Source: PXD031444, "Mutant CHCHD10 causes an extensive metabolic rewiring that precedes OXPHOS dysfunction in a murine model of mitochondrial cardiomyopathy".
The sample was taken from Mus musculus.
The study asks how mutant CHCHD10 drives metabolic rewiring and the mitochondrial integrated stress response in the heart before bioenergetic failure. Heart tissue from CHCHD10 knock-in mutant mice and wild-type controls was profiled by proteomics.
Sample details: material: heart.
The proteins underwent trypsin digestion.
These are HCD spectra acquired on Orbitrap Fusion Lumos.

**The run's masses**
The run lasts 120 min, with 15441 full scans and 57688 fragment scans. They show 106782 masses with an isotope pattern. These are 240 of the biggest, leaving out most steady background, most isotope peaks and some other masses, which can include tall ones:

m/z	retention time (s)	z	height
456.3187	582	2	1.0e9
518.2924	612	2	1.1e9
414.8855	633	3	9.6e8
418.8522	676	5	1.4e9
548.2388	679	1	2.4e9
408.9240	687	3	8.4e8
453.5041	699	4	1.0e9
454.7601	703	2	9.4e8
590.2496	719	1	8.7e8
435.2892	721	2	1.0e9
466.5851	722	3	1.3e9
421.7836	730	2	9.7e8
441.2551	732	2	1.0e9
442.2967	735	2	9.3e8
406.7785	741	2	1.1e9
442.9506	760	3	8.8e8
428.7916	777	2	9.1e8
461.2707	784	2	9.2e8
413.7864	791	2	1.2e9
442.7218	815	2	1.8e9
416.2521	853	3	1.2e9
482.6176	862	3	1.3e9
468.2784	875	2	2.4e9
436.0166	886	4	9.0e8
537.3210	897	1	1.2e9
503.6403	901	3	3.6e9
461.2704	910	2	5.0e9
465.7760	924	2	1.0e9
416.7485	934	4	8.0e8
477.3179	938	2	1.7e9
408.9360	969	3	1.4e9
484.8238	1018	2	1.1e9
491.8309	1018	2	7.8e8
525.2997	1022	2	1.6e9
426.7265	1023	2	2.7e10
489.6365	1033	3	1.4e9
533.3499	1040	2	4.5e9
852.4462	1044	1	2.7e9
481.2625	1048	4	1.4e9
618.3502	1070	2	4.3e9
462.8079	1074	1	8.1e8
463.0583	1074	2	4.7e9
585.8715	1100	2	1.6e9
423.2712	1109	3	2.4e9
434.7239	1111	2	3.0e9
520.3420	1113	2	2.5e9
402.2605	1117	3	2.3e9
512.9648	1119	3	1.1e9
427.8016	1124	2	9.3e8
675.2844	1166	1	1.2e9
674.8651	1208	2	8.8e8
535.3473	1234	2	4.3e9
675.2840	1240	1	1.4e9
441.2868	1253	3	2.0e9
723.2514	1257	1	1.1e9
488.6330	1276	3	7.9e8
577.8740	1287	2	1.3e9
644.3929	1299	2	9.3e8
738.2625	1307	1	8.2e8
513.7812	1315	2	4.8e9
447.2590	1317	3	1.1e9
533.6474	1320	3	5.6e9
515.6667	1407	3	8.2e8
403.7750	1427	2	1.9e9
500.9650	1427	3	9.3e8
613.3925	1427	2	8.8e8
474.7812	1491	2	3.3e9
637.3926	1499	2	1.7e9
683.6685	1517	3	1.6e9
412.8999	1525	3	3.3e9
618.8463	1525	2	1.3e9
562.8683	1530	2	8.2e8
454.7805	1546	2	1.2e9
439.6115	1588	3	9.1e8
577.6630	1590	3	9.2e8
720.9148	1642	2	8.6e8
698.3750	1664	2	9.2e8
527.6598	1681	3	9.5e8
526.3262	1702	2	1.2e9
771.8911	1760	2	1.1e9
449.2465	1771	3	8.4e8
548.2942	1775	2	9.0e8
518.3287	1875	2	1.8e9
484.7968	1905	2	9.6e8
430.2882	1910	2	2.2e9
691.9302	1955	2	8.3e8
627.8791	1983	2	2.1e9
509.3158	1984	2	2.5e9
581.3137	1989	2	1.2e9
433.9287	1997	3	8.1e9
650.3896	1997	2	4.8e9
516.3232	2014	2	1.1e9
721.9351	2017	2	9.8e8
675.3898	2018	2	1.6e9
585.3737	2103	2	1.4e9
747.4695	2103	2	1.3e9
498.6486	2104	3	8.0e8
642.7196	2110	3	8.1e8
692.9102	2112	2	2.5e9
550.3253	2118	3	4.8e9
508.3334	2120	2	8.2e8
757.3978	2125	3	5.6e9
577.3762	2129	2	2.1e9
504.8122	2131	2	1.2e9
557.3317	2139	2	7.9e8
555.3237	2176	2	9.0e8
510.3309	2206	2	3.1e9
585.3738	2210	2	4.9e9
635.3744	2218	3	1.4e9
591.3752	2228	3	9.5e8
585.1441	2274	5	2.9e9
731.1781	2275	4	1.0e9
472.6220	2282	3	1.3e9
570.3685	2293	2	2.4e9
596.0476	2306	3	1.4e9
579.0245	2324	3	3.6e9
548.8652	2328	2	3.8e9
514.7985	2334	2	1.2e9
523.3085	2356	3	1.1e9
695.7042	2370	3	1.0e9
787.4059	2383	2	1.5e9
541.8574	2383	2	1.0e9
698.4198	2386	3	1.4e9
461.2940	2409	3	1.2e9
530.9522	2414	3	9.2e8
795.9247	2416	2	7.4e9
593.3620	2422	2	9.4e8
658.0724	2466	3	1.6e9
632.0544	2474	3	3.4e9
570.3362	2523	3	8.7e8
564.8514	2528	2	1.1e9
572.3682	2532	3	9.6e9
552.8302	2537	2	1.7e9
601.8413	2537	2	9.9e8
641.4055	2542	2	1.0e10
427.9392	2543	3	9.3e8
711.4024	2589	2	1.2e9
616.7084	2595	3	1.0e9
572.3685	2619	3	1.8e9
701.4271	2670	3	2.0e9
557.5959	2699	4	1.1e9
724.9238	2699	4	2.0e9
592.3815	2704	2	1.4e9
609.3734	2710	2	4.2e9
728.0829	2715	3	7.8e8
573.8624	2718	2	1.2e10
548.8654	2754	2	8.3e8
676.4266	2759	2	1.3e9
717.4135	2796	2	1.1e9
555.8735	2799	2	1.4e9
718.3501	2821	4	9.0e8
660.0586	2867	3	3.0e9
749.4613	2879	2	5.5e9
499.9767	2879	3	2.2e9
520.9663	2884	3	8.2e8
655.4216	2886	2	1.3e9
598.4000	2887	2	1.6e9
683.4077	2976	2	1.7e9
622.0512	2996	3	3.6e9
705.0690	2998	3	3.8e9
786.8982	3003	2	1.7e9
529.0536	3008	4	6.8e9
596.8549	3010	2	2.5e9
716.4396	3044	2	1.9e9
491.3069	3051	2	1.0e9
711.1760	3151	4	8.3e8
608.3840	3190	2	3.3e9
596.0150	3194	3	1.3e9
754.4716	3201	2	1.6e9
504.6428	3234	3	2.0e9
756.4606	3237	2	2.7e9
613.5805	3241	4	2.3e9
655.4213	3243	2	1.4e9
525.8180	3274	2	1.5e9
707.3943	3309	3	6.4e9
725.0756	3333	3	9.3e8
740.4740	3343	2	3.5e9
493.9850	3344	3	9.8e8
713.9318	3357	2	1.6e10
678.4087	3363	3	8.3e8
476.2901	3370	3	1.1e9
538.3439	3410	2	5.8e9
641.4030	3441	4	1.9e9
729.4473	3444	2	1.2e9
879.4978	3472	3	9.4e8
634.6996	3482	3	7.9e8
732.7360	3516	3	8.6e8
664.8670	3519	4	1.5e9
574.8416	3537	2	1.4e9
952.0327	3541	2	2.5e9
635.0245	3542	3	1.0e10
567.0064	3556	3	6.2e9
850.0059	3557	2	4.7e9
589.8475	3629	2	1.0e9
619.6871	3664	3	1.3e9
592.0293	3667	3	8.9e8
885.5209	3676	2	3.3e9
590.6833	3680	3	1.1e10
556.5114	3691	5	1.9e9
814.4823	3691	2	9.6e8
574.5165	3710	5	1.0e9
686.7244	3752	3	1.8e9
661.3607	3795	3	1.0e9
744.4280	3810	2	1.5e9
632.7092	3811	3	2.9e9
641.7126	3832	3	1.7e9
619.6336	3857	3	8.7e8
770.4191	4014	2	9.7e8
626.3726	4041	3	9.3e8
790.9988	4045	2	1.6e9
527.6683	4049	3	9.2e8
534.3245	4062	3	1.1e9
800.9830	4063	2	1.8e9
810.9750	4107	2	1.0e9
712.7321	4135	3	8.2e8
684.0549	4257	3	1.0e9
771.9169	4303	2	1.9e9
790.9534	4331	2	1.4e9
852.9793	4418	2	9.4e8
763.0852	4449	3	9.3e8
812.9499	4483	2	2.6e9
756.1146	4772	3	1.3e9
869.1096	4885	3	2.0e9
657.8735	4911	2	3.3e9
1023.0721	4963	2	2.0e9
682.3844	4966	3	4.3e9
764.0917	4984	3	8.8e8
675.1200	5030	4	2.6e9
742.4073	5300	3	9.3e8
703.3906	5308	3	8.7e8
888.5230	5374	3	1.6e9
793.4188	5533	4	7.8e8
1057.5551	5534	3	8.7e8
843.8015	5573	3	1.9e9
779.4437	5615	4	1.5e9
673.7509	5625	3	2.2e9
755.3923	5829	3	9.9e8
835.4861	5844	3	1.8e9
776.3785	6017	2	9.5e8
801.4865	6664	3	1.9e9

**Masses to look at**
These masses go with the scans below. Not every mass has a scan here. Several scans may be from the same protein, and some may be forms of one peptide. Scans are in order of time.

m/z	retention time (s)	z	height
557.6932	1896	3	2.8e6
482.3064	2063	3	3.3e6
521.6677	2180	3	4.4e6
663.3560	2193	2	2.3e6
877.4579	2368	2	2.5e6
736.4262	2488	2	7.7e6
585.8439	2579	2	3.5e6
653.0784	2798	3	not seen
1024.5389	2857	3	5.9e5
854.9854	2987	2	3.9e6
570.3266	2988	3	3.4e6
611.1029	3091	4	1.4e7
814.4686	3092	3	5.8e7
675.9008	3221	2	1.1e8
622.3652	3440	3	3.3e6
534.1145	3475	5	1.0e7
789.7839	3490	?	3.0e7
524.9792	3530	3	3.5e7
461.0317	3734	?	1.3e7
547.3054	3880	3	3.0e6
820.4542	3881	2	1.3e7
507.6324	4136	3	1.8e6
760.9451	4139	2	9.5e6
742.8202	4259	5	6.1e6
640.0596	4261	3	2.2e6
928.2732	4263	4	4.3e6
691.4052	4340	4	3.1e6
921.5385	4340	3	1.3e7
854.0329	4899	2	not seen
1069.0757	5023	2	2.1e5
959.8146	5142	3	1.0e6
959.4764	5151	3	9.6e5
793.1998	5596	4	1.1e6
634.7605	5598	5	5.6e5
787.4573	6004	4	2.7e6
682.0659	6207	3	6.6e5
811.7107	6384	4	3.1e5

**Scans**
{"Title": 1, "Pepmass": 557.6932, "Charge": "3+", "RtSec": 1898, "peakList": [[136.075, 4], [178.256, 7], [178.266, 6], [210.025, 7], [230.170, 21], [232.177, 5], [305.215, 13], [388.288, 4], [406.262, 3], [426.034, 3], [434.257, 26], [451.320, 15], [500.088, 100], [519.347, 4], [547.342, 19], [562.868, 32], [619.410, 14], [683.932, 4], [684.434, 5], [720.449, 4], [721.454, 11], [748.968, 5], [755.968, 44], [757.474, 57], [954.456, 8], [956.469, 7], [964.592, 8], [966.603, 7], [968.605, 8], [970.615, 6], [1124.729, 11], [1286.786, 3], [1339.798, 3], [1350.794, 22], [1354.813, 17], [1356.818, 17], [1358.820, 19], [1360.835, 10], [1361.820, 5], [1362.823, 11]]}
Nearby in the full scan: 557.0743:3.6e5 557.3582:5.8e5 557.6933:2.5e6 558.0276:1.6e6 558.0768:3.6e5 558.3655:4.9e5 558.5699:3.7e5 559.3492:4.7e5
Candidates, best first:
* [TMTpro]-ELPSGK[TMTpro]K[TMTpro] (very likely)
Protein: Peroxiredoxin-6 (Prdx6, Q6A0D0)
What each peak is: 305.22 tag ion; 406.26 a1; 434.26 b1; 451.32 y1; 519.35 a2; 547.34 b2; 562.87 y5^2+; 619.41 y6^2+; 1124.73 y5

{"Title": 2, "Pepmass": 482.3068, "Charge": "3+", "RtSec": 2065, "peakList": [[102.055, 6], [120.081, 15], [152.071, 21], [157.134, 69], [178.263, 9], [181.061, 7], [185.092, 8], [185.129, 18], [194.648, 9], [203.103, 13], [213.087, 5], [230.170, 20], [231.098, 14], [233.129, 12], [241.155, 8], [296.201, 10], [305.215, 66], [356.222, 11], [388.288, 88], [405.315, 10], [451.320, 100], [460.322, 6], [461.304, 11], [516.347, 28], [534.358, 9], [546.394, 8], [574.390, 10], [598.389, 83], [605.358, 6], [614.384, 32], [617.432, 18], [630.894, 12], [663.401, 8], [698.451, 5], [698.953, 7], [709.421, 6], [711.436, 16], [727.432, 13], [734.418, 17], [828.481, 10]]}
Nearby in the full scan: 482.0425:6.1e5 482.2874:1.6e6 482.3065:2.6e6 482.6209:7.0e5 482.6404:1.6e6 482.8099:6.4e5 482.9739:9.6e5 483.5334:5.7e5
Candidates, best first:
* ATLK[TMTpro]EFK[TMTpro] (likely)
* ALTK[TMTpro]EFK[TMTpro] (long shot)
Protein: Serine hydroxymethyltransferase, cytosolic (Shmt1, P50431), if the peptide is right
What each peak is, taking the likeliest candidate: 102.06 E immonium; 120.08 F immonium; 305.22 tag ion; 451.32 y1; 598.39 y2; 709.42 y3-H2O; 727.43 y3

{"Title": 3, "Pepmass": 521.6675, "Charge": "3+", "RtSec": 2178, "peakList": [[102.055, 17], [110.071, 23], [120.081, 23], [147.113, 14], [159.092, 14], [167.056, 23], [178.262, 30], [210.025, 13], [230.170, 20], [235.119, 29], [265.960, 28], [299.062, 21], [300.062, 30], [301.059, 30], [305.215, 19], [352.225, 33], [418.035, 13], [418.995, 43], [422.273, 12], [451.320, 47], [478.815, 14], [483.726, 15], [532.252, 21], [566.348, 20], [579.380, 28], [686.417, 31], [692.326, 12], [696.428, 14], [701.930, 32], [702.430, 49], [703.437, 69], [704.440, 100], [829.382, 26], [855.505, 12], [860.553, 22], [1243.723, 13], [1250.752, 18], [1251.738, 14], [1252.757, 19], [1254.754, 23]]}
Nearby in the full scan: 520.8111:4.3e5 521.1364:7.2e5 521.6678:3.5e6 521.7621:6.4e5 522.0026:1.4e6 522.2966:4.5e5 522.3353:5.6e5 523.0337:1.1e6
Candidates, best first:
* [TMTpro]-RLEPAIQK[TMTpro] (very likely)
Protein: Syntaxin-17 (Stx17, Q9D0I4)
What each peak is: 102.06 E immonium; 305.22 tag ion; 352.23 b3^2+; 451.32 y1; 579.38 y2; 686.42 b3-NH3; 703.44 b3; 860.55 y5

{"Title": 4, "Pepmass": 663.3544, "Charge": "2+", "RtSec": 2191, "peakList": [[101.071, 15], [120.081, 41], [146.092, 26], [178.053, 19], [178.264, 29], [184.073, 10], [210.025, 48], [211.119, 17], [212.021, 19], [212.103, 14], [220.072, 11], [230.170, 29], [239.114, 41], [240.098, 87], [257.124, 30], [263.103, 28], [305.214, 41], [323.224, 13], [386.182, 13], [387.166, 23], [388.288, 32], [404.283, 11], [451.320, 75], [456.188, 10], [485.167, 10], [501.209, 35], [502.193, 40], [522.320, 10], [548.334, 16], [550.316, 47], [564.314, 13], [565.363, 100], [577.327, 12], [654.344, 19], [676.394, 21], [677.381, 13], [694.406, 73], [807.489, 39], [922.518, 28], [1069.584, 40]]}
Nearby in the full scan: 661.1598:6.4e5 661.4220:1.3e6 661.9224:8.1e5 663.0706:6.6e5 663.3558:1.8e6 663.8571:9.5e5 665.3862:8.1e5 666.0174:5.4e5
Candidates, best first:
* QQFDLENK[TMTpro] (near certain)
Protein: Phosphoglucomutase-1 (Pgm1, Q9D0F9)
What each peak is: 101.07 a1; 120.08 F immonium; 239.11 b2-H2O; 240.10 b2-NH3; 257.12 b2; 263.10 FD internal; 305.21 tag ion; 386.18 b3-H2O; 387.17 b3-NH3; 451.32 y1; 501.21 b4-H2O; 502.19 b4-NH3; 548.33 y2-NH3; 565.36 y2; 654.34 precursor-H2O^2+; 676.39 y3-H2O; 677.38 y3-NH3; 694.41 y3; 807.49 y4; 922.52 y5; 1069.58 y6

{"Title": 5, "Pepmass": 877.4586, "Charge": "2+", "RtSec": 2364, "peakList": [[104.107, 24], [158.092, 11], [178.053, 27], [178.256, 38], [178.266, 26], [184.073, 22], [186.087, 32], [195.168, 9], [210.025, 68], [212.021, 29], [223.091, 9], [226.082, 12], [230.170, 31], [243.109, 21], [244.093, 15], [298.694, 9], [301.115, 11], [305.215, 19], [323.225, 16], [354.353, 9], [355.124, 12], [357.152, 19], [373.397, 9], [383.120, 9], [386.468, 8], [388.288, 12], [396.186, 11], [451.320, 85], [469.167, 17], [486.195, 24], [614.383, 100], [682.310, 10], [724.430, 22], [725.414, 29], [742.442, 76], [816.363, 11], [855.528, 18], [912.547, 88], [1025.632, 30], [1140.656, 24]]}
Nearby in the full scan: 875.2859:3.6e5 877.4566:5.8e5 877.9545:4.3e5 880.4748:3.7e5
Candidates, best first:
* NAGNEQDLGIQYK[TMTpro] (near certain)
Protein: Catenin alpha-1 (Ctnna1, P26231)
What each peak is: 158.09 a2; 186.09 b2; 226.08 b3-NH3; 243.11 b3; 244.09 NE internal; 301.12 GNE internal; 305.22 tag ion; 357.15 b4; 451.32 y1; 469.17 b5-NH3; 486.20 b5; 614.38 y2; 724.43 y3-H2O; 725.41 y3-NH3; 742.44 y3; 855.53 y4; 912.55 y5; 1025.63 y6; 1140.66 y7

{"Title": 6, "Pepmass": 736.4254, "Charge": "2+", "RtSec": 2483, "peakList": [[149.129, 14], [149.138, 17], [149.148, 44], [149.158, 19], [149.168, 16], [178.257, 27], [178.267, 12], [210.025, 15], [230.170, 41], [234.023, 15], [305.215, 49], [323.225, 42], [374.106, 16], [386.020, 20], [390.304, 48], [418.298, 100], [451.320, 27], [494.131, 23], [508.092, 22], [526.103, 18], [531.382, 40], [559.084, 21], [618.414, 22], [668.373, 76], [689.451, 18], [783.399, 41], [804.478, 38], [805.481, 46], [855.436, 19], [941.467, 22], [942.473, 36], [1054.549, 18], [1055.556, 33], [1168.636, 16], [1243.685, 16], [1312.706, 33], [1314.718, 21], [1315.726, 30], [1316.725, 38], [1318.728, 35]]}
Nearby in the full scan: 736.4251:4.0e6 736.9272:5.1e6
Candidates, best first:
* [TMTpro]-IISAN[Deamidated]GC[Carbamidomethyl]K[TMTpro] (near certain)
Protein: Sodium/potassium-transporting ATPase subunit alpha-1 (Atp1a1, Q8VDN2)
What each peak is: 305.22 tag ion; 390.30 a1; 418.30 b1; 451.32 y1; 531.38 b2; 618.41 b3; 668.37 y3; 689.45 b4; 783.40 y4; 804.48 b5; 941.47 y6; 1054.55 y7

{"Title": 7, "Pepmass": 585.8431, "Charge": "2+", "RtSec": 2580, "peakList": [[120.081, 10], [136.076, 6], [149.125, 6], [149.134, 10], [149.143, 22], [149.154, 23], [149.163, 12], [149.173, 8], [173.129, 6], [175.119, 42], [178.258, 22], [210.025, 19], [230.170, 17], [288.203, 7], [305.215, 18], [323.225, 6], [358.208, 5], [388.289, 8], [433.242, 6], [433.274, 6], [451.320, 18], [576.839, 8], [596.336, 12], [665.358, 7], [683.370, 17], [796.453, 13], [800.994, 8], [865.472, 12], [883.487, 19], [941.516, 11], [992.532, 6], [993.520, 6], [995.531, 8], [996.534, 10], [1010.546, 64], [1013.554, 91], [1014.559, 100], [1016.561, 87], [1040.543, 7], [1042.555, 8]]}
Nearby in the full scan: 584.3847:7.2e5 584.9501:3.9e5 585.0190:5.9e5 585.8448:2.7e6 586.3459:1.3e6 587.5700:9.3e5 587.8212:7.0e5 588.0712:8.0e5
Candidates, best first:
* [TMTpro]-GAYSLSIR (near certain)
Protein: Tyrosine-protein kinase Fyn (Fyn, P39688) (or a close relative)
What each peak is: 136.08 Y immonium; 175.12 y1; 288.20 y2; 305.22 tag ion; 358.21 y3-NH3; 433.27 b2; 576.84 precursor-H2O^2+; 596.34 b3; 665.36 b4-H2O; 683.37 b4; 796.45 b5; 865.47 b6-H2O; 883.49 b6

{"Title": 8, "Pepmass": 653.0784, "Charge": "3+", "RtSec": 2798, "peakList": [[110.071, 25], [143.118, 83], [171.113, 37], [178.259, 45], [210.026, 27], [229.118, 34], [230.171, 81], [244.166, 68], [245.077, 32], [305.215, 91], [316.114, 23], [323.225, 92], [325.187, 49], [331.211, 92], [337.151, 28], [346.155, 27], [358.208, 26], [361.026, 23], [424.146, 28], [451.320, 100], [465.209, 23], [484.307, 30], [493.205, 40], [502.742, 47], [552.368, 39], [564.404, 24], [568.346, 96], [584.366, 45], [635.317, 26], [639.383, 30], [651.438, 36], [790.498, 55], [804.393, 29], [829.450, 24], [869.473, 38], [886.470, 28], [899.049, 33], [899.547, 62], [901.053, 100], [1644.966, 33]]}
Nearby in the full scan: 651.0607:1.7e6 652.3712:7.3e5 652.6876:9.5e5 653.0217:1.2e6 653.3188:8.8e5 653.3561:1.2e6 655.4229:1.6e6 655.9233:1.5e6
Candidates, best first:
* [TMTpro]-TK[TMTpro]ELSPELK[TMTpro] (very likely)
Protein: Neutrophil gelatinase-associated lipocalin (Lcn2, P11672)
What each peak is: 305.22 tag ion; 451.32 y1; 484.31 b3^2+; 564.40 y2; 584.37 b5^2+; 790.50 y4

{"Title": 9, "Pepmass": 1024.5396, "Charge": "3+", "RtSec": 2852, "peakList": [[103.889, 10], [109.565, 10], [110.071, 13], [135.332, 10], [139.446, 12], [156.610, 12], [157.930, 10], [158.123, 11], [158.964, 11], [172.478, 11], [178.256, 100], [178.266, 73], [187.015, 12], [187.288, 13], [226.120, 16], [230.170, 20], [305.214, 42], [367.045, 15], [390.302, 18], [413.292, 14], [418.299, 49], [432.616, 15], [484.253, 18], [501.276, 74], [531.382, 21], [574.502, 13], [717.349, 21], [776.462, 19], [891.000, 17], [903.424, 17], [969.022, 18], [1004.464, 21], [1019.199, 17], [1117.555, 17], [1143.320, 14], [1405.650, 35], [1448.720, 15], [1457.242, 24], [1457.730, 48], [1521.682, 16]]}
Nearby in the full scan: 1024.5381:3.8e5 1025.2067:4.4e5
Candidates, best first:
* [TMTpro]-IISANGC[Carbamidomethyl]K[TMTpro]VDNSSLTGESEPQTR (very likely)
Protein: Sodium/potassium-transporting ATPase subunit alpha-1 (Atp1a1, Q8VDN2)
What each peak is: 305.21 tag ion; 390.30 a1; 418.30 b1; 484.25 y4-NH3; 501.28 y4; 531.38 b2; 717.35 y6; 776.46 b9^2+; 891.00 b11^2+; 903.42 y8; 969.02 b13-H2O^2+; 1004.46 y9; 1117.56 y10; 1405.65 y13

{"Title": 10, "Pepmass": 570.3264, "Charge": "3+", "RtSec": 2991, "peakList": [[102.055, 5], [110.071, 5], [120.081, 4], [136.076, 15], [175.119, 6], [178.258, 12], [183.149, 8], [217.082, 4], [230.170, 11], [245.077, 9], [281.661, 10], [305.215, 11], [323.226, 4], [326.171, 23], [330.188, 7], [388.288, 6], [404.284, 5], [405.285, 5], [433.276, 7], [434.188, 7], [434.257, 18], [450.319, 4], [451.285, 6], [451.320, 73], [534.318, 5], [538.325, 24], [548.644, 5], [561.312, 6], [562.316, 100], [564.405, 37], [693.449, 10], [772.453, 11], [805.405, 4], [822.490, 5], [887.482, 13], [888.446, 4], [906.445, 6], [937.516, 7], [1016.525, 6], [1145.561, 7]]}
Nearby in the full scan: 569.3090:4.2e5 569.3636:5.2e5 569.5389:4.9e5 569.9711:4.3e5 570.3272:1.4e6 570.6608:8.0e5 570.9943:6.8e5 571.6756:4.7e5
Candidates, best first:
* [TMTpro]-EQPLDEELK[TMTpro] (near certain)
Protein: Sodium/potassium-transporting ATPase subunit alpha-1 (Atp1a1, Q8VDN2)
What each peak is: 102.06 E immonium; 217.08 DE-CO internal; 245.08 DE internal; 305.22 tag ion; 326.17 PLD internal; 434.26 b1; 451.32 y1; 534.32 a2; 562.32 b2; 564.41 y2; 693.45 y3; 772.45 b4; 822.49 y4; 887.48 b5; 937.52 y5; 1016.53 b6; 1145.56 b7

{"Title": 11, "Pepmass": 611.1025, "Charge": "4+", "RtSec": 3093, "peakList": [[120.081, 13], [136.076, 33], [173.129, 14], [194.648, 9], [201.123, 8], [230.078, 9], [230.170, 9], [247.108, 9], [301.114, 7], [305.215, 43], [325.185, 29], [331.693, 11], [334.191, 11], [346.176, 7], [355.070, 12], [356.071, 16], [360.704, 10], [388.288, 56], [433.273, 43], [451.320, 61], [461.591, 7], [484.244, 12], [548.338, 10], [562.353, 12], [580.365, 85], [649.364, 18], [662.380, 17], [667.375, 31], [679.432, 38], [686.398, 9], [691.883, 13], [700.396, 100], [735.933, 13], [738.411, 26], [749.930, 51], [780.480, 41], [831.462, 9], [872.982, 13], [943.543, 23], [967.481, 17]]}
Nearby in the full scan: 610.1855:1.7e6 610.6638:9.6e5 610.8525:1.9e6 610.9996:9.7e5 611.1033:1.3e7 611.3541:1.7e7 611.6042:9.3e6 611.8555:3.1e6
Candidates, best first:
* [TMTpro]-QFSANDK[TMTpro]VYTVEK[TMTpro] (near certain)
Protein: Phosphoglucomutase-1 (Pgm1, Q9D0F9)
What each peak is: 120.08 F immonium; 136.08 Y immonium; 173.13 TV-CO internal; 201.12 TV internal; 230.08 ND internal; 301.11 AND internal; 305.22 tag ion; 433.27 b1; 451.32 y1; 548.34 DK[TMTpro] internal; 562.35 y2-H2O; 580.37 y2; 649.36 b3-H2O; 662.38 NDK[TMTpro] internal; 667.38 b3; 679.43 y3; 691.88 b7-NH3^2+; 700.40 b7^2+; 738.41 b4; 749.93 b8^2+; 780.48 y4; 831.46 b9^2+; 872.98 b10-H2O^2+; 943.54 y5; 967.48 b6

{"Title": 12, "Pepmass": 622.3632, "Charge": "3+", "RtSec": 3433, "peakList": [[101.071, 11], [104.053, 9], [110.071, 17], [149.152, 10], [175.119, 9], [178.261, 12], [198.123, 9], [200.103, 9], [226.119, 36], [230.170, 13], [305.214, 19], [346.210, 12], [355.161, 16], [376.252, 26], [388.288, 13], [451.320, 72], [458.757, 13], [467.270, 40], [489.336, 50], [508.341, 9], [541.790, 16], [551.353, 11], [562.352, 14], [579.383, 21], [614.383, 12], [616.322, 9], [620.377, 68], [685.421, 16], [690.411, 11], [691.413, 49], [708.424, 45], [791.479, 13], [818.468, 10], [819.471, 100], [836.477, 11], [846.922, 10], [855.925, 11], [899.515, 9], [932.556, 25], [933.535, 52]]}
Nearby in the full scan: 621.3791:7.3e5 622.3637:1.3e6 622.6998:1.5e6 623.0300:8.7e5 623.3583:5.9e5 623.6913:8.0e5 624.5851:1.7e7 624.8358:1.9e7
Candidates, best first:
* [TMTpro]-AIMAQLPQEQK[TMTpro] (near certain)
Protein: Catenin alpha-1 (Ctnna1, P26231)
What each peak is: 101.07 Q immonium; 104.05 M immonium; 198.12 PQ-CO internal; 200.10 AQ internal; 226.12 PQ internal; 305.21 tag ion; 355.16 PQE internal; 376.25 b1; 451.32 y1; 458.76 y5-NH3^2+; 467.27 y5^2+; 489.34 b2; 562.35 y2-NH3; 579.38 y2; 620.38 b3; 690.41 y3-H2O; 691.41 b4; 708.42 y3; 791.48 a5; 818.47 y4-H2O; 819.47 b5; 836.48 y4; 932.56 b6; 933.54 y5

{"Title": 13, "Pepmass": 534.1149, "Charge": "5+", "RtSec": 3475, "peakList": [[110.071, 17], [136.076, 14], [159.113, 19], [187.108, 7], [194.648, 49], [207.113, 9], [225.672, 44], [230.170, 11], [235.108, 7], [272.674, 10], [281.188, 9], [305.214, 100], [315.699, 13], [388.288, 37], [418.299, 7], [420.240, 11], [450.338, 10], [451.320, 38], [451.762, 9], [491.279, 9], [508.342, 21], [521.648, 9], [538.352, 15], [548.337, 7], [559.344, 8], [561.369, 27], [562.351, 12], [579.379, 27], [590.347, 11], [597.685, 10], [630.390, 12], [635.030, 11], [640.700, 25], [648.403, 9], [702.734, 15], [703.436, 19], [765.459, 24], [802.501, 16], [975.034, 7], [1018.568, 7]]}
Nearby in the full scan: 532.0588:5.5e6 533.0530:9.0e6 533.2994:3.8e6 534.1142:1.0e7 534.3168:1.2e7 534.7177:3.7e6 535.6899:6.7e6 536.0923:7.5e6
Candidates, best first:
* K[TMTpro]QSVEDILK[TMTpro]DHWQK[TMTpro] (toss-up)
* [TMTpro]-KQSVEDILK[TMTpro]DHWQK[TMTpro] (toss-up)
Protein: Phosphoglucomutase-1 (Pgm1, Q9D0F9)
What each peak is, taking the likeliest candidate: 110.07 H immonium; 272.67 b2-NH3^2+; 281.19 b2^2+; 305.21 tag ion; 315.70 b3-H2O^2+; 451.32 y1; 451.76 y4^2+; 521.65 y7^3+; 559.34 y8^3+; 561.37 b2; 562.35 y2-NH3; 579.38 y2; 597.69 y9^3+; 630.39 b3-H2O; 640.70 y10^3+; 648.40 b3; 702.73 y12^3+; 765.46 y3

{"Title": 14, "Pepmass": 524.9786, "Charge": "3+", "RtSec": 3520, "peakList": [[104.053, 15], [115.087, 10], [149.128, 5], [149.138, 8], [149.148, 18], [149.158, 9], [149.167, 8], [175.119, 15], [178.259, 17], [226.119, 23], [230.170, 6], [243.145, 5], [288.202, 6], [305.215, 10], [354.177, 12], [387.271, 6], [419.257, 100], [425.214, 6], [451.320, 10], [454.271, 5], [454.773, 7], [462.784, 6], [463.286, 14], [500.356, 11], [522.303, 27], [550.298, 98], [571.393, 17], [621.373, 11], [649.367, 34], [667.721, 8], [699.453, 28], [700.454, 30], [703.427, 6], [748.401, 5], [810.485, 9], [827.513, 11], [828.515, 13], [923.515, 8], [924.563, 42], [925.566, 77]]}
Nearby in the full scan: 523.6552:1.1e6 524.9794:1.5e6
Candidates, best first:
* [TMTpro]-NMVPQQALVIR (near certain)
Protein: Sodium/potassium-transporting ATPase subunit alpha-1 (Atp1a1, Q8VDN2) (or a close relative)
What each peak is: 104.05 M immonium; 175.12 y1; 226.12 PQ internal; 288.20 y2; 305.22 tag ion; 354.18 PQQ internal; 387.27 y3; 419.26 b1; 425.21 PQQA internal; 454.27 y8-NH3^2+; 462.78 y8^2+; 500.36 y4; 522.30 a2; 550.30 b2; 571.39 y5; 621.37 a3; 649.37 b3; 699.45 y6; 810.49 y7-NH3; 827.51 y7; 924.56 y8

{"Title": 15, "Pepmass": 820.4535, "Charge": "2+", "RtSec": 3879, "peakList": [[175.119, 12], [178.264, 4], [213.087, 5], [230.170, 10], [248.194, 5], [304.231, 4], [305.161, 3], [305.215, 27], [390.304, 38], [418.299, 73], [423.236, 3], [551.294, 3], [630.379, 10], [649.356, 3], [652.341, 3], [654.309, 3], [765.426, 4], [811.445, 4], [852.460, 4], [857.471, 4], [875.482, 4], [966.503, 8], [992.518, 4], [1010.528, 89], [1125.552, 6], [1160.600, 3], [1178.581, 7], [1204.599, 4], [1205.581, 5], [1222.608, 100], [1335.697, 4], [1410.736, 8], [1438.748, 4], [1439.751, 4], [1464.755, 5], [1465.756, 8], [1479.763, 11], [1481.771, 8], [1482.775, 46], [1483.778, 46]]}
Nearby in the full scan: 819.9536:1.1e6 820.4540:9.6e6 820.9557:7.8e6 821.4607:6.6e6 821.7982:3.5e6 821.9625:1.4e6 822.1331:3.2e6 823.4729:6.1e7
Candidates, best first:
* [TMTpro]-LPDGTSLTQTFR (near certain)
Protein: UBX domain-containing protein 1 (Ubxn1, Q922Y1)
What each peak is: 175.12 y1; 213.09 PD internal; 305.16 y2-NH3; 305.22 tag ion; 390.30 a1; 418.30 b1; 423.24 y3; 551.29 y4; 630.38 b3; 652.34 y5; 765.43 y6; 811.45 precursor-H2O^2+; 852.46 y7; 857.47 b6-H2O; 875.48 b6; 992.52 y9-H2O; 1010.53 y9; 1125.55 y10; 1204.60 y11-H2O; 1205.58 y11-NH3; 1222.61 y11

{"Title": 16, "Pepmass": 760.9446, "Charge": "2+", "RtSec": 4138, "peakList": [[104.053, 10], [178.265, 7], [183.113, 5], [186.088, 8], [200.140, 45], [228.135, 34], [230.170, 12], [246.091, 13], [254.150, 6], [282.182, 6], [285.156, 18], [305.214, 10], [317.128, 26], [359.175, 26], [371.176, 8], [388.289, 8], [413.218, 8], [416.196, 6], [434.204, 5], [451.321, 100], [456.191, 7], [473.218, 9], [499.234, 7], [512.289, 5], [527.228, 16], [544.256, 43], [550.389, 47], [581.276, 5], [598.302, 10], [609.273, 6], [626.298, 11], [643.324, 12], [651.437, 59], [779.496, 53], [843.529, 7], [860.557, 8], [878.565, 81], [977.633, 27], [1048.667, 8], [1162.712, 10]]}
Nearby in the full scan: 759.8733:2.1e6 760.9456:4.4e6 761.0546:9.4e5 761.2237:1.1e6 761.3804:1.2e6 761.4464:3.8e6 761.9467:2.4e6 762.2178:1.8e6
Candidates, best first:
* NLMNAVVQTVK[TMTpro] (near certain)
Protein: Catenin alpha-1 (Ctnna1, P26231) (or a close relative)
What each peak is: 104.05 M immonium; 186.09 NA internal; 200.14 a2; 228.14 b2; 246.09 MN internal; 285.16 NAV internal; 305.21 tag ion; 317.13 MNA internal; 359.18 b3; 416.20 MNAV internal; 451.32 y1; 456.19 b4-NH3; 473.22 b4; 527.23 b5-NH3; 544.26 b5; 550.39 y2; 626.30 b6-NH3; 643.32 b6; 651.44 y3; 779.50 y4; 860.56 y5-H2O; 878.57 y5; 977.63 y6; 1048.67 y7; 1162.71 y8

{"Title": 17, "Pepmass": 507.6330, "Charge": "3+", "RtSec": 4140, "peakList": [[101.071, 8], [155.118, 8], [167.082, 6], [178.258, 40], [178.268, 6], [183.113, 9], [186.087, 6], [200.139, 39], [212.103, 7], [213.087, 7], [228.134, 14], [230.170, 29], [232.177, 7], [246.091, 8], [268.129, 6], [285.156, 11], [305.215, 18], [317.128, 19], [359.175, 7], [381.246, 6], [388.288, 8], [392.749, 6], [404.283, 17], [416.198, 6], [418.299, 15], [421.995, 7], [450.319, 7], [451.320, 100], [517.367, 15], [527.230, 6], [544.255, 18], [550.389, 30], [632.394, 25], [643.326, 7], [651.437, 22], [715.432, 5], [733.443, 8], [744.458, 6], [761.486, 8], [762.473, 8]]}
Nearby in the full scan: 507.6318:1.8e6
Same neutral mass as scan 16, at another charge and at about the same time. Shared peaks include scan 16's b2, b3, b5, b6, y1, y2 and y3.
Candidates, best first:
* NLMNAVVQTVK[TMTpro] (near certain)
Protein: Catenin alpha-1 (Ctnna1, P26231) (or a close relative)
What each peak is: 101.07 Q immonium; 186.09 NA internal; 200.14 a2; 228.13 b2; 246.09 MN internal; 285.16 NAV internal; 305.22 tag ion; 317.13 MNA internal; 359.18 b3; 381.25 y4-H2O^2+; 416.20 MNAV internal; 451.32 y1; 527.23 b5-NH3; 544.26 b5; 550.39 y2; 643.33 b6; 651.44 y3; 761.49 y4-H2O; 762.47 y4-NH3

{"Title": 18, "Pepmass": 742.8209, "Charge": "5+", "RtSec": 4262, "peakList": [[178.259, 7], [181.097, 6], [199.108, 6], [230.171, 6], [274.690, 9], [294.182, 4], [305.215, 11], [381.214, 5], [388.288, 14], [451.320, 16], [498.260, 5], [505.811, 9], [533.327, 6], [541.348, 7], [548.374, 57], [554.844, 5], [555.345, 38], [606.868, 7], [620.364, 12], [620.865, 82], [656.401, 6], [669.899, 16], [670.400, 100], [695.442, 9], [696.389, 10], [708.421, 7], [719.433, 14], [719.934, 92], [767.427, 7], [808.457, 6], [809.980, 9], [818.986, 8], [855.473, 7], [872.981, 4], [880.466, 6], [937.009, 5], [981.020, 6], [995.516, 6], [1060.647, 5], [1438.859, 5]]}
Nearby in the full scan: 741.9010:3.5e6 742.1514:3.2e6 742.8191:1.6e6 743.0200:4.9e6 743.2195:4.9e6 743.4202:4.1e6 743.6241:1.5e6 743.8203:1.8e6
Candidates, best first:
* [TMTpro]-K[TMTpro]GESVMVVPTLSEEEAK[TMTpro]QC[Carbamidomethyl]FPK[TMTpro] (near certain)
Protein: Peroxiredoxin-6 (Prdx6, Q6A0D0)
What each peak is: 181.10 PT-H2O internal; 199.11 PT internal; 274.69 y2^2+; 305.22 tag ion; 451.32 y1; 505.81 b4^2+; 548.37 y2; 555.35 b5^2+; 620.87 b6^2+; 670.40 b7^2+; 695.44 y3; 708.42 y6^2+; 719.93 b8^2+; 808.46 y8^2+; 809.98 b10-H2O^2+; 818.99 b10^2+; 855.47 y4; 872.98 y9^2+; 981.02 y11^2+; 1438.86 b8

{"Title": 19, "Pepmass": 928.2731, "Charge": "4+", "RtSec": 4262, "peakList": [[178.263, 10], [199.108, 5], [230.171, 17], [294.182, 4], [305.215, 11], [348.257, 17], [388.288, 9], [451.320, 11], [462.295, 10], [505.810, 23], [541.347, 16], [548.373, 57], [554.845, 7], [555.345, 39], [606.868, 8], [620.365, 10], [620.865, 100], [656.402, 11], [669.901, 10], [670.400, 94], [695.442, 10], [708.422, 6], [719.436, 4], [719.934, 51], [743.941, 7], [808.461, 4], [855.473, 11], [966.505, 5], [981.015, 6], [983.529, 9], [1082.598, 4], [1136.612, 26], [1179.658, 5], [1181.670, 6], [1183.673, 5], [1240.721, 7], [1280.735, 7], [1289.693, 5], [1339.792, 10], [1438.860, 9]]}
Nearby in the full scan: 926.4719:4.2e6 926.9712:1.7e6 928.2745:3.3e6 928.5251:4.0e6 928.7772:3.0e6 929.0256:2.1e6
Same neutral mass as scan 18, at another charge and at about the same time. Shared peaks include that scan's b8^2+, y1, y2, y3, y4, y6^2+, y8^2+ and y11^2+.
Candidates, best first:
* [TMTpro]-K[TMTpro]GESVMVVPTLSEEEAK[TMTpro]QC[Carbamidomethyl]FPK[TMTpro] (near certain)
Protein: Peroxiredoxin-6 (Prdx6, Q6A0D0)
What each peak is: 199.11 PT internal; 305.22 tag ion; 451.32 y1; 462.30 b3^2+; 505.81 b4^2+; 548.37 y2; 555.35 b5^2+; 620.87 b6^2+; 670.40 b7^2+; 695.44 y3; 708.42 y6^2+; 719.93 b8^2+; 743.94 y7^2+; 808.46 y8^2+; 855.47 y4; 966.51 y5-NH3; 981.02 y11^2+; 983.53 y5; 1136.61 y14^2+; 1240.72 b6; 1339.79 b7; 1438.86 b8

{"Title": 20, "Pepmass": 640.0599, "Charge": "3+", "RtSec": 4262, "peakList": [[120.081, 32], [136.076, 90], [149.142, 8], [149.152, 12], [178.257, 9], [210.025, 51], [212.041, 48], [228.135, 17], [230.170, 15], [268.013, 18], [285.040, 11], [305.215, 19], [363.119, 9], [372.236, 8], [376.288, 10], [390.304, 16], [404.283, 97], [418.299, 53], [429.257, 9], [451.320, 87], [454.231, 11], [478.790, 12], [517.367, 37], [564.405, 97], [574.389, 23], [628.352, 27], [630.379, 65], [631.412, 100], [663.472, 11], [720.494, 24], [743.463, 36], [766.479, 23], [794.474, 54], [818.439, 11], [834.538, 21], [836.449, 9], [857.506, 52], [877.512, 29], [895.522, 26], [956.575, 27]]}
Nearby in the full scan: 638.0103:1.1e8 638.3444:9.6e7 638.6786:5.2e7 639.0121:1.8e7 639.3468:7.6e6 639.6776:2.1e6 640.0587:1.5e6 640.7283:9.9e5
Candidates, best first:
* [TMTpro]-VPELNVQNGVLK[TMTpro] (near certain)
Protein: Splicing factor 3B subunit 1 (Sf3b1, Q99NB9)
What each peak is: 305.22 tag ion; 376.29 a1; 404.28 b1; 451.32 y1; 454.23 PELN internal; 564.41 y2; 630.38 b3; 663.47 y3; 720.49 y4; 743.46 b4; 834.54 y5; 857.51 b5; 956.58 b6

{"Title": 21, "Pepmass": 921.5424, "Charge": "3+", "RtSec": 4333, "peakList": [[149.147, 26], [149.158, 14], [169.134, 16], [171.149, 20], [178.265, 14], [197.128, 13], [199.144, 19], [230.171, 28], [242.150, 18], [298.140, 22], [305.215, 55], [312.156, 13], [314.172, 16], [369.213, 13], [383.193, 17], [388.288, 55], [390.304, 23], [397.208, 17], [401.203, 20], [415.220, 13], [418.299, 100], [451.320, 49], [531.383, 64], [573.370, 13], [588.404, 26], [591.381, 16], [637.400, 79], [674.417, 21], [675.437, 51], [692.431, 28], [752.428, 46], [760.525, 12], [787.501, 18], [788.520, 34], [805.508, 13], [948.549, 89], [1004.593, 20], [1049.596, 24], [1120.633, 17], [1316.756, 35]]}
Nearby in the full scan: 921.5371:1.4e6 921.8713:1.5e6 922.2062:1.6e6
Candidates, best first:
* VVDSLQLTGTK[TMTpro]PVATPVDWK[TMTpro] (near certain)
Protein: Peroxiredoxin-6 (Prdx6, Q6A0D0)
What each peak is: 171.15 a2; 199.14 b2; 305.22 tag ion; 312.16 PVD internal; 314.17 b3; 369.21 PVAT internal; 383.19 b4-H2O; 401.20 b4; 415.22 VDSL internal; 451.32 y1; 573.37 GTK[TMTpro]-H2O internal; 591.38 GTK[TMTpro] internal; 637.40 y2; 692.43 TGTK[TMTpro] internal; 752.43 y3; 948.55 y5; 1004.59 y13^2+; 1049.60 y6; 1120.63 y7; 1316.76 y9

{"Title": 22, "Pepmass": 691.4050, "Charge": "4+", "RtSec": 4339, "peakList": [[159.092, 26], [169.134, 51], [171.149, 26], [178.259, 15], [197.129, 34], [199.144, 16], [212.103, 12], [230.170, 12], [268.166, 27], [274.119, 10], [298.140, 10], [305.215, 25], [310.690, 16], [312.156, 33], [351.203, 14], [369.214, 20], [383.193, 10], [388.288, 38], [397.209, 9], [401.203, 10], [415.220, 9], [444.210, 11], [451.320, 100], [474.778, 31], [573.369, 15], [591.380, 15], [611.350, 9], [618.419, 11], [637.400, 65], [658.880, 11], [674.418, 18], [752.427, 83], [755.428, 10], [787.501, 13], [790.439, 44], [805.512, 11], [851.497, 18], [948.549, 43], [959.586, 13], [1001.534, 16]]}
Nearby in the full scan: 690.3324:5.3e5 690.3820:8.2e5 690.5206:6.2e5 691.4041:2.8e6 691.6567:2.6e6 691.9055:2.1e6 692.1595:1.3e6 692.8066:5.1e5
Same neutral mass as scan 21, in a different charge state and at about the same time. The peaks in common include that scan's b2, b4, y1, y2, y3 and y5.
Candidates, best first:
* VVDSLQLTGTK[TMTpro]PVATPVDWK[TMTpro] (very likely)
Protein: Peroxiredoxin-6 (Prdx6, Q6A0D0)
What each peak is: 159.09 W immonium; 169.13 PV-CO internal; 171.15 a2; 197.13 PV internal; 199.14 b2; 268.17 PVA internal; 305.22 tag ion; 310.69 y2-NH3^2+; 312.16 PVD internal; 369.21 PVAT internal; 383.19 b4-H2O; 401.20 b4; 415.22 VDSL internal; 444.21 DSLQ internal; 451.32 y1; 474.78 y5^2+; 573.37 GTK[TMTpro]-H2O internal; 591.38 GTK[TMTpro] internal; 637.40 y2; 658.88 y9^2+; 752.43 y3; 755.43 b7; 851.50 y4; 948.55 y5

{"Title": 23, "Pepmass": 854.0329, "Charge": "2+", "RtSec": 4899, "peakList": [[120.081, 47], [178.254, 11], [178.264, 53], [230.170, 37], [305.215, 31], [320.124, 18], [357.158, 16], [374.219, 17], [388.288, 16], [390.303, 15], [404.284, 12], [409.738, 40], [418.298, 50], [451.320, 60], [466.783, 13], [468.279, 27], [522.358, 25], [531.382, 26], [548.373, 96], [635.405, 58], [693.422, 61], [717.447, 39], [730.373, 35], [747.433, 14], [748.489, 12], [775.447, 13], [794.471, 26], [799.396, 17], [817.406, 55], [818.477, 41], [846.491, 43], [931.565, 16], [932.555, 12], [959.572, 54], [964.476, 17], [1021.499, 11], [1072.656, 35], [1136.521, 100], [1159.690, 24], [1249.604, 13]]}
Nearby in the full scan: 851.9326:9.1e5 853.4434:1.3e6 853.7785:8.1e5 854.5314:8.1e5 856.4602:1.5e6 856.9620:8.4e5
Candidates, best first:
* [TMTpro]-LLADELISPK[TMTpro] (near certain)
Protein: Phosphorylase b kinase regulatory subunit beta (Phkb, Q7TSH2)
What each peak is: 305.22 tag ion; 390.30 a1; 418.30 b1; 451.32 y1; 531.38 b2; 548.37 y2; 635.41 y3; 717.45 b4; 748.49 y4; 846.49 b5; 959.57 b6; 1072.66 b7; 1159.69 b8

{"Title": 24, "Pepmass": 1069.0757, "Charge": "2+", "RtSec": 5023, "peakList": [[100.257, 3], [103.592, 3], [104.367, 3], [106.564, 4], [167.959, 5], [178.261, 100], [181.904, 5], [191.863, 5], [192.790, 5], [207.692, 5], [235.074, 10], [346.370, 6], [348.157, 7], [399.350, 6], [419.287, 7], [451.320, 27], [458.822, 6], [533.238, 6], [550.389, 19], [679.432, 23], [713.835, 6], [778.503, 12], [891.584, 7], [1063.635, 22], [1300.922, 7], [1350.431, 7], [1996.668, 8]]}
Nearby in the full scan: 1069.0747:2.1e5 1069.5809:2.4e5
Candidates, best first:
* M[Oxidation]SINAEDVVVGDLVEVK[TMTpro] (near certain)
Protein: Sodium/potassium-transporting ATPase subunit alpha-1 (Atp1a1, Q8VDN2)
What each peak is: 235.07 b2; 348.16 b3; 451.32 y1; 533.24 b5; 550.39 y2; 679.43 y3; 778.50 y4; 891.58 y5; 1063.64 y7

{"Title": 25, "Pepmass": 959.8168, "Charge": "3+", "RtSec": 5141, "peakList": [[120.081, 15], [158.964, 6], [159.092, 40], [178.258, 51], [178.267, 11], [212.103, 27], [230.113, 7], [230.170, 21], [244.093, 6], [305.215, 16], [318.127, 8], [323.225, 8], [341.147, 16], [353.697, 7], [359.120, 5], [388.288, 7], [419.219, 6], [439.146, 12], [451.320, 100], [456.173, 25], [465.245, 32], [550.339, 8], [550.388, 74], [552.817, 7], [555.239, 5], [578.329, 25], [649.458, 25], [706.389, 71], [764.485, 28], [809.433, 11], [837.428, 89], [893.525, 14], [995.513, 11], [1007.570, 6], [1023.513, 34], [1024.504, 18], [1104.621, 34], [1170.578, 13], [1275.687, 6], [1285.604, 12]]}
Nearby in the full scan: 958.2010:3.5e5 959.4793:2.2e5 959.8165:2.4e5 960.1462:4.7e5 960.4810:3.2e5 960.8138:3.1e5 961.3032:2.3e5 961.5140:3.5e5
Candidates, best first:
* [TMTpro]-C[Carbamidomethyl]IQMWFDSTQGNPNEDVVK[TMTpro] selected as M+1 (near certain)
Protein: Folate receptor beta (Folr2, Q05685)
What each peak is: 120.08 F immonium; 159.09 W immonium; 212.10 NP internal; 230.11 TQ internal; 244.09 NE internal; 305.22 tag ion; 318.13 MW internal; 341.15 PNE internal; 359.12 NED internal; 451.32 y1; 456.17 PNED internal; 465.25 b1; 550.34 a2; 550.39 y2; 552.82 y7^2+; 555.24 PNEDV internal; 578.33 b2; 649.46 y3; 706.39 b3; 764.49 y4; 809.43 a4; 837.43 b4; 893.53 y5; 995.51 a5; 1007.57 y6; 1023.51 b5; 1104.62 y7; 1170.58 b6; 1275.69 y9; 1285.60 b7

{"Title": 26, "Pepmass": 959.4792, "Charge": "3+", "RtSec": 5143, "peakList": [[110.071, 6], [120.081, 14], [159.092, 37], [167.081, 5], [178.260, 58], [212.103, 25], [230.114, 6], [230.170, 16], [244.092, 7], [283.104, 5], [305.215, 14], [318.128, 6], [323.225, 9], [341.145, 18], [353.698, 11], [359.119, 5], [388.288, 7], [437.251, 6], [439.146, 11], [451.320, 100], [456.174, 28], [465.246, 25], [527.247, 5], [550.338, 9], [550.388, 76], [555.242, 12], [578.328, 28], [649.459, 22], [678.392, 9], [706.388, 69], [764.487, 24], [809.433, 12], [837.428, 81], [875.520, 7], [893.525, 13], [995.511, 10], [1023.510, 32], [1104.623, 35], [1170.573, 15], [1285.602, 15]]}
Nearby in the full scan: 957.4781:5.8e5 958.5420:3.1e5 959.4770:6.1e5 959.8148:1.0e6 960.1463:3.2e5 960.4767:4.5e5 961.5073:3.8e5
Candidates, best first:
* [TMTpro]-C[Carbamidomethyl]IQMWFDSTQGNPNEDVVK[TMTpro] (near certain)
Protein: Folate receptor beta (Folr2, Q05685)
What each peak is: 120.08 F immonium; 159.09 W immonium; 212.10 NP internal; 230.11 TQ internal; 244.09 NE internal; 305.22 tag ion; 318.13 MW internal; 341.15 PNE internal; 359.12 NED internal; 437.25 a1; 451.32 y1; 456.17 PNED internal; 465.25 b1; 550.34 a2; 550.39 y2; 555.24 PNEDV internal; 578.33 b2; 649.46 y3; 678.39 a3; 706.39 b3; 764.49 y4; 809.43 a4; 837.43 b4; 875.52 y5-H2O; 893.53 y5; 995.51 a5; 1023.51 b5; 1104.62 y7; 1170.57 b6; 1285.60 b7

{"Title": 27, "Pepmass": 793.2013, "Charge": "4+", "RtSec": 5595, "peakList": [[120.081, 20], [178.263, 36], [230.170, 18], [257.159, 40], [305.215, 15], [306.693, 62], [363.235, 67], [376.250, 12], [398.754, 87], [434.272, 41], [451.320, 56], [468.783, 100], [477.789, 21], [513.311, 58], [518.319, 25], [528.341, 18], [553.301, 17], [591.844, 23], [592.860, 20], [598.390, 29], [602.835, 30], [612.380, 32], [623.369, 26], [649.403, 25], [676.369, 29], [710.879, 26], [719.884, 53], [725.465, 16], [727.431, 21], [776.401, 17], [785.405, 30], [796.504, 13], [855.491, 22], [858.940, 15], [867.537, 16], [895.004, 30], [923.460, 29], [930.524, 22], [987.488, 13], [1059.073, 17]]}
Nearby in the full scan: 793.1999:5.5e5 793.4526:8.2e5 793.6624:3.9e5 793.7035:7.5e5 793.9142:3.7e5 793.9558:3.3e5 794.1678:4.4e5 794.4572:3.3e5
Candidates, best first:
* [TMTpro]-AHVLAASVEQATENFLEK[TMTpro]GDK[TMTpro] (near certain)
Protein: Catenin alpha-1 (Ctnna1, P26231)
What each peak is: 120.08 F immonium; 257.16 b2^2+; 305.22 tag ion; 306.69 b3^2+; 363.24 b4^2+; 376.25 b1; 398.75 b5^2+; 434.27 b6^2+; 451.32 y1; 468.78 b7-H2O^2+; 477.79 b7^2+; 513.31 b2; 518.32 b8-H2O^2+; 528.34 y4^2+; 591.84 b9^2+; 592.86 y5^2+; 612.38 b3; 623.37 y3; 649.40 y6^2+; 725.47 b4; 796.50 b5; 867.54 b6; 895.00 y10^2+; 930.52 y11^2+; 1059.07 y13^2+

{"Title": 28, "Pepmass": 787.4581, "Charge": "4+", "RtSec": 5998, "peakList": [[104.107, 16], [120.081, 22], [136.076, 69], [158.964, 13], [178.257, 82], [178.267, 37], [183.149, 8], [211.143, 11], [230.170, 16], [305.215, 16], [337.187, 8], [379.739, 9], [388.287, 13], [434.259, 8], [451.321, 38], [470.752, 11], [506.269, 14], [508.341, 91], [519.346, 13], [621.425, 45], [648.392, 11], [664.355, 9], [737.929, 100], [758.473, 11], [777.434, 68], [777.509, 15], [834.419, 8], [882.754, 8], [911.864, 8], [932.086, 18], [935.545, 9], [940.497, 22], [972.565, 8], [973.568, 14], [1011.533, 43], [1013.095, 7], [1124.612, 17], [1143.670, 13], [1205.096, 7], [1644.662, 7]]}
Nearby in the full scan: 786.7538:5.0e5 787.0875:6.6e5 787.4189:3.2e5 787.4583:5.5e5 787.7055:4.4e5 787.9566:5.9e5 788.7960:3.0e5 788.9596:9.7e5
Candidates, best first:
* [TMTpro]-TIEEYAIC[Carbamidomethyl]PDLK[TMTpro]VDLGVLGK[TMTpro] selected as M+1 (near certain)
Protein: Phosphoglucomutase-1 (Pgm1, Q9D0F9)
What each peak is: 136.08 Y immonium; 305.22 tag ion; 451.32 y1; 508.34 y2; 519.35 b2; 621.43 y3; 648.39 b3; 758.47 PDLK[TMTpro] internal; 777.43 b4; 777.51 y5; 940.50 b5; 972.57 PDLK[TMTpro]VD internal; 973.57 PDLK[TMTpro]VD internal 13C; 1011.53 b6; 1124.61 b7

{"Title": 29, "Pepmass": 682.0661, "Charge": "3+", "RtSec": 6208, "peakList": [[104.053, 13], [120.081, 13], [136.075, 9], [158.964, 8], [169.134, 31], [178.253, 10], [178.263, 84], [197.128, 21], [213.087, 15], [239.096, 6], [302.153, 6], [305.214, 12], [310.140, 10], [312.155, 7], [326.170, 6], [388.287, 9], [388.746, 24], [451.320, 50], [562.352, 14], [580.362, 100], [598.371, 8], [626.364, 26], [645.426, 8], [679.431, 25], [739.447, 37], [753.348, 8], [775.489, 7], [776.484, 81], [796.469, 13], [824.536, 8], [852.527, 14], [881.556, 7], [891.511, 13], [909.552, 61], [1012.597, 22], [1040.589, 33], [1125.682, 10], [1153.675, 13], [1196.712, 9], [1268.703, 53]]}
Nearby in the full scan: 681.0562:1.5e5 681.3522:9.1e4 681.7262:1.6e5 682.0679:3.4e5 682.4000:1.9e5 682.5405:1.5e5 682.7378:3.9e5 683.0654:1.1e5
Candidates, best first:
* GRDLAILLGMLDPVEK[TMTpro] (near certain)
Protein: Peroxiredoxin-6 (Prdx6, Q6A0D0)
What each peak is: 104.05 M immonium; 169.13 PV-CO internal; 197.13 PV internal; 213.09 DP internal; 302.15 LGM internal; 305.21 tag ion; 312.16 DPV internal; 326.17 LDP internal; 388.75 y4^2+; 451.32 y1; 562.35 y2-H2O; 580.36 y2; 598.37 a6; 626.36 b6; 679.43 y3; 739.45 b7; 776.48 y4; 824.54 a8; 852.53 b8; 881.56 a9; 891.51 y5; 909.55 b9; 1012.60 a10; 1040.59 b10; 1125.68 a11; 1153.68 b11; 1268.70 b12

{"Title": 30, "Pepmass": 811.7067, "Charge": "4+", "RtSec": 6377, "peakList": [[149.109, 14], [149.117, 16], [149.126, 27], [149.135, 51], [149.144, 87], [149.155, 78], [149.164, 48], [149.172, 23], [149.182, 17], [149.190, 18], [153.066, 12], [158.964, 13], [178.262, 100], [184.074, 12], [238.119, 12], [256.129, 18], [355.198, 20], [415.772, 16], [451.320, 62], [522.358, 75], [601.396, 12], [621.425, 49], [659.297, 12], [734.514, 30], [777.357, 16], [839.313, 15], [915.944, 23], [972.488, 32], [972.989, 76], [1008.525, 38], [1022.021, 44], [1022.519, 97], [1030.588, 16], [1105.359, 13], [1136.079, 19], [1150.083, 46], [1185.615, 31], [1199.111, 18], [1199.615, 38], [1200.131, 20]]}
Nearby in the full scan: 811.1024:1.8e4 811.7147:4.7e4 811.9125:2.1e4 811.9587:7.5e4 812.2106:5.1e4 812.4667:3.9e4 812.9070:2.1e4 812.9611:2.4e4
Candidates, best first:
* RAFSEADMERPLQELGLVPSAVLIVAK[TMTpro] (very likely)
Protein: UBX domain-containing protein 1 (Ubxn1, Q922Y1)
What each peak is: 238.12 PSA-H2O internal; 256.13 PSA internal; 355.20 VPSA internal; 451.32 y1; 522.36 y2; 601.40 y9^2+; 621.43 y3; 734.51 y4; 777.36 b7; 915.94 b16^2+; 972.49 b17^2+; 1022.02 b18^2+; 1022.52 b18^2+ 13C; 1199.11 b22^2+; 1199.62 b22^2+ 13C

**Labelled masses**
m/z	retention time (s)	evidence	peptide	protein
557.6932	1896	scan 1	[TMTpro]-ELPSGK[TMTpro]K[TMTpro]	Prdx6
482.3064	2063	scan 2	ATLK[TMTpro]EFK[TMTpro] (uncertain)	Shmt1, if the peptide is right
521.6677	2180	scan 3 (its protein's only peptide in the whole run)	[TMTpro]-RLEPAIQK[TMTpro]	Stx17 (rests on one peptide)
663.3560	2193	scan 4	QQFDLENK[TMTpro]	Pgm1
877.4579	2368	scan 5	NAGNEQDLGIQYK[TMTpro]	Ctnna1
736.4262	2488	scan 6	[TMTpro]-IISAN[Deamidated]GC[Carbamidomethyl]K[TMTpro]	Atp1a1
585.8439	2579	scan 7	[TMTpro]-GAYSLSIR	Fyn (or a close relative)
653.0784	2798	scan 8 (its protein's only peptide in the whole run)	[TMTpro]-TK[TMTpro]ELSPELK[TMTpro]	Lcn2 (rests on one peptide)
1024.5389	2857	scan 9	[TMTpro]-IISANGC[Carbamidomethyl]K[TMTpro]VDNSSLTGESEPQTR	Atp1a1
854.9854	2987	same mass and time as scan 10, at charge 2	[TMTpro]-EQPLDEELK[TMTpro]	Atp1a1
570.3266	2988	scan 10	[TMTpro]-EQPLDEELK[TMTpro]	Atp1a1
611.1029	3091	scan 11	[TMTpro]-QFSANDK[TMTpro]VYTVEK[TMTpro]	Pgm1
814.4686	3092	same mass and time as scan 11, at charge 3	[TMTpro]-QFSANDK[TMTpro]VYTVEK[TMTpro]	Pgm1
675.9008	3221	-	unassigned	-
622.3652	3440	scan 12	[TMTpro]-AIMAQLPQEQK[TMTpro]	Ctnna1
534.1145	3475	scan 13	K[TMTpro]QSVEDILK[TMTpro]DHWQK[TMTpro] (site uncertain)	Pgm1
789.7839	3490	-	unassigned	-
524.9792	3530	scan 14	[TMTpro]-NMVPQQALVIR	Atp1a1 (or a close relative)
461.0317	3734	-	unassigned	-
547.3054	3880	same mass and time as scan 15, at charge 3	[TMTpro]-LPDGTSLTQTFR	Ubxn1
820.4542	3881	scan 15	[TMTpro]-LPDGTSLTQTFR	Ubxn1
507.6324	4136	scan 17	NLMNAVVQTVK[TMTpro]	Ctnna1 (or a close relative)
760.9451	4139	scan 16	NLMNAVVQTVK[TMTpro]	Ctnna1 (or a close relative)
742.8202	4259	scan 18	[TMTpro]-K[TMTpro]GESVMVVPTLSEEEAK[TMTpro]QC[Carbamidomethyl]FPK[TMTpro]	Prdx6
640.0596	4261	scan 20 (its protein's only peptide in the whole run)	[TMTpro]-VPELNVQNGVLK[TMTpro]	Sf3b1 (rests on one peptide)
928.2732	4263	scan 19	[TMTpro]-K[TMTpro]GESVMVVPTLSEEEAK[TMTpro]QC[Carbamidomethyl]FPK[TMTpro]	Prdx6
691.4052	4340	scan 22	VVDSLQLTGTK[TMTpro]PVATPVDWK[TMTpro]	Prdx6
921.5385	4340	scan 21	VVDSLQLTGTK[TMTpro]PVATPVDWK[TMTpro]	Prdx6
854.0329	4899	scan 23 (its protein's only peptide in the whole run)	[TMTpro]-LLADELISPK[TMTpro]	Phkb (rests on one peptide)
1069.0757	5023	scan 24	M[Oxidation]SINAEDVVVGDLVEVK[TMTpro]	Atp1a1
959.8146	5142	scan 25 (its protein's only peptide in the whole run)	[TMTpro]-C[Carbamidomethyl]IQMWFDSTQGNPNEDVVK[TMTpro] selected as M+1	Folr2 (rests on one peptide)
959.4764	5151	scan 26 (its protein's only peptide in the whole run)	[TMTpro]-C[Carbamidomethyl]IQMWFDSTQGNPNEDVVK[TMTpro]	Folr2 (rests on one peptide)
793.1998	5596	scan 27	[TMTpro]-AHVLAASVEQATENFLEK[TMTpro]GDK[TMTpro]	Ctnna1
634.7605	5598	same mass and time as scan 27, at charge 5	[TMTpro]-AHVLAASVEQATENFLEK[TMTpro]GDK[TMTpro]	Ctnna1
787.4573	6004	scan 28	[TMTpro]-TIEEYAIC[Carbamidomethyl]PDLK[TMTpro]VDLGVLGK[TMTpro] selected as M+1	Pgm1
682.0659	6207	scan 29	GRDLAILLGMLDPVEK[TMTpro]	Prdx6
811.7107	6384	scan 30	RAFSEADMERPLQELGLVPSAVLIVAK[TMTpro]	Ubxn1

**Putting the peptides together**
- Scans 1, 18, 19, 21, 22 and 29: 4 peptides of Peroxiredoxin-6 (Prdx6, Q6A0D0). These scans cover residues 110-125, 166-207 and 213-219 of its 227 residues.
- Scans 4, 11, 13 and 28: 4 peptides of Phosphoglucomutase-1 (Pgm1, Q9D0F9). These scans cover residues 153-180, 406-419 and 458-470 of its 562 residues.
- Scans 5, 12, 16, 17 and 27: 4 peptides of Catenin alpha-1 (Ctnna1, P26231). These scans cover residues 58-78, 166-178, 671-681 and 824-834 of its 906 residues. 1 of the peptides could also come from a close relative.
- Scans 6, 9, 10, 14 and 24: 5 peptides of Sodium/potassium-transporting ATPase subunit alpha-1 (Atp1a1, Q8VDN2). These scans cover residues 163-173, 178-194, 205-227 and 527-535 of its 1023 residues. 1 of the peptides could also come from a close relative.
- Scans 15 and 30: 2 peptides of UBX domain-containing protein 1 (Ubxn1, Q922Y1). These scans cover residues 220-231 and 267-293 of its 297 residues.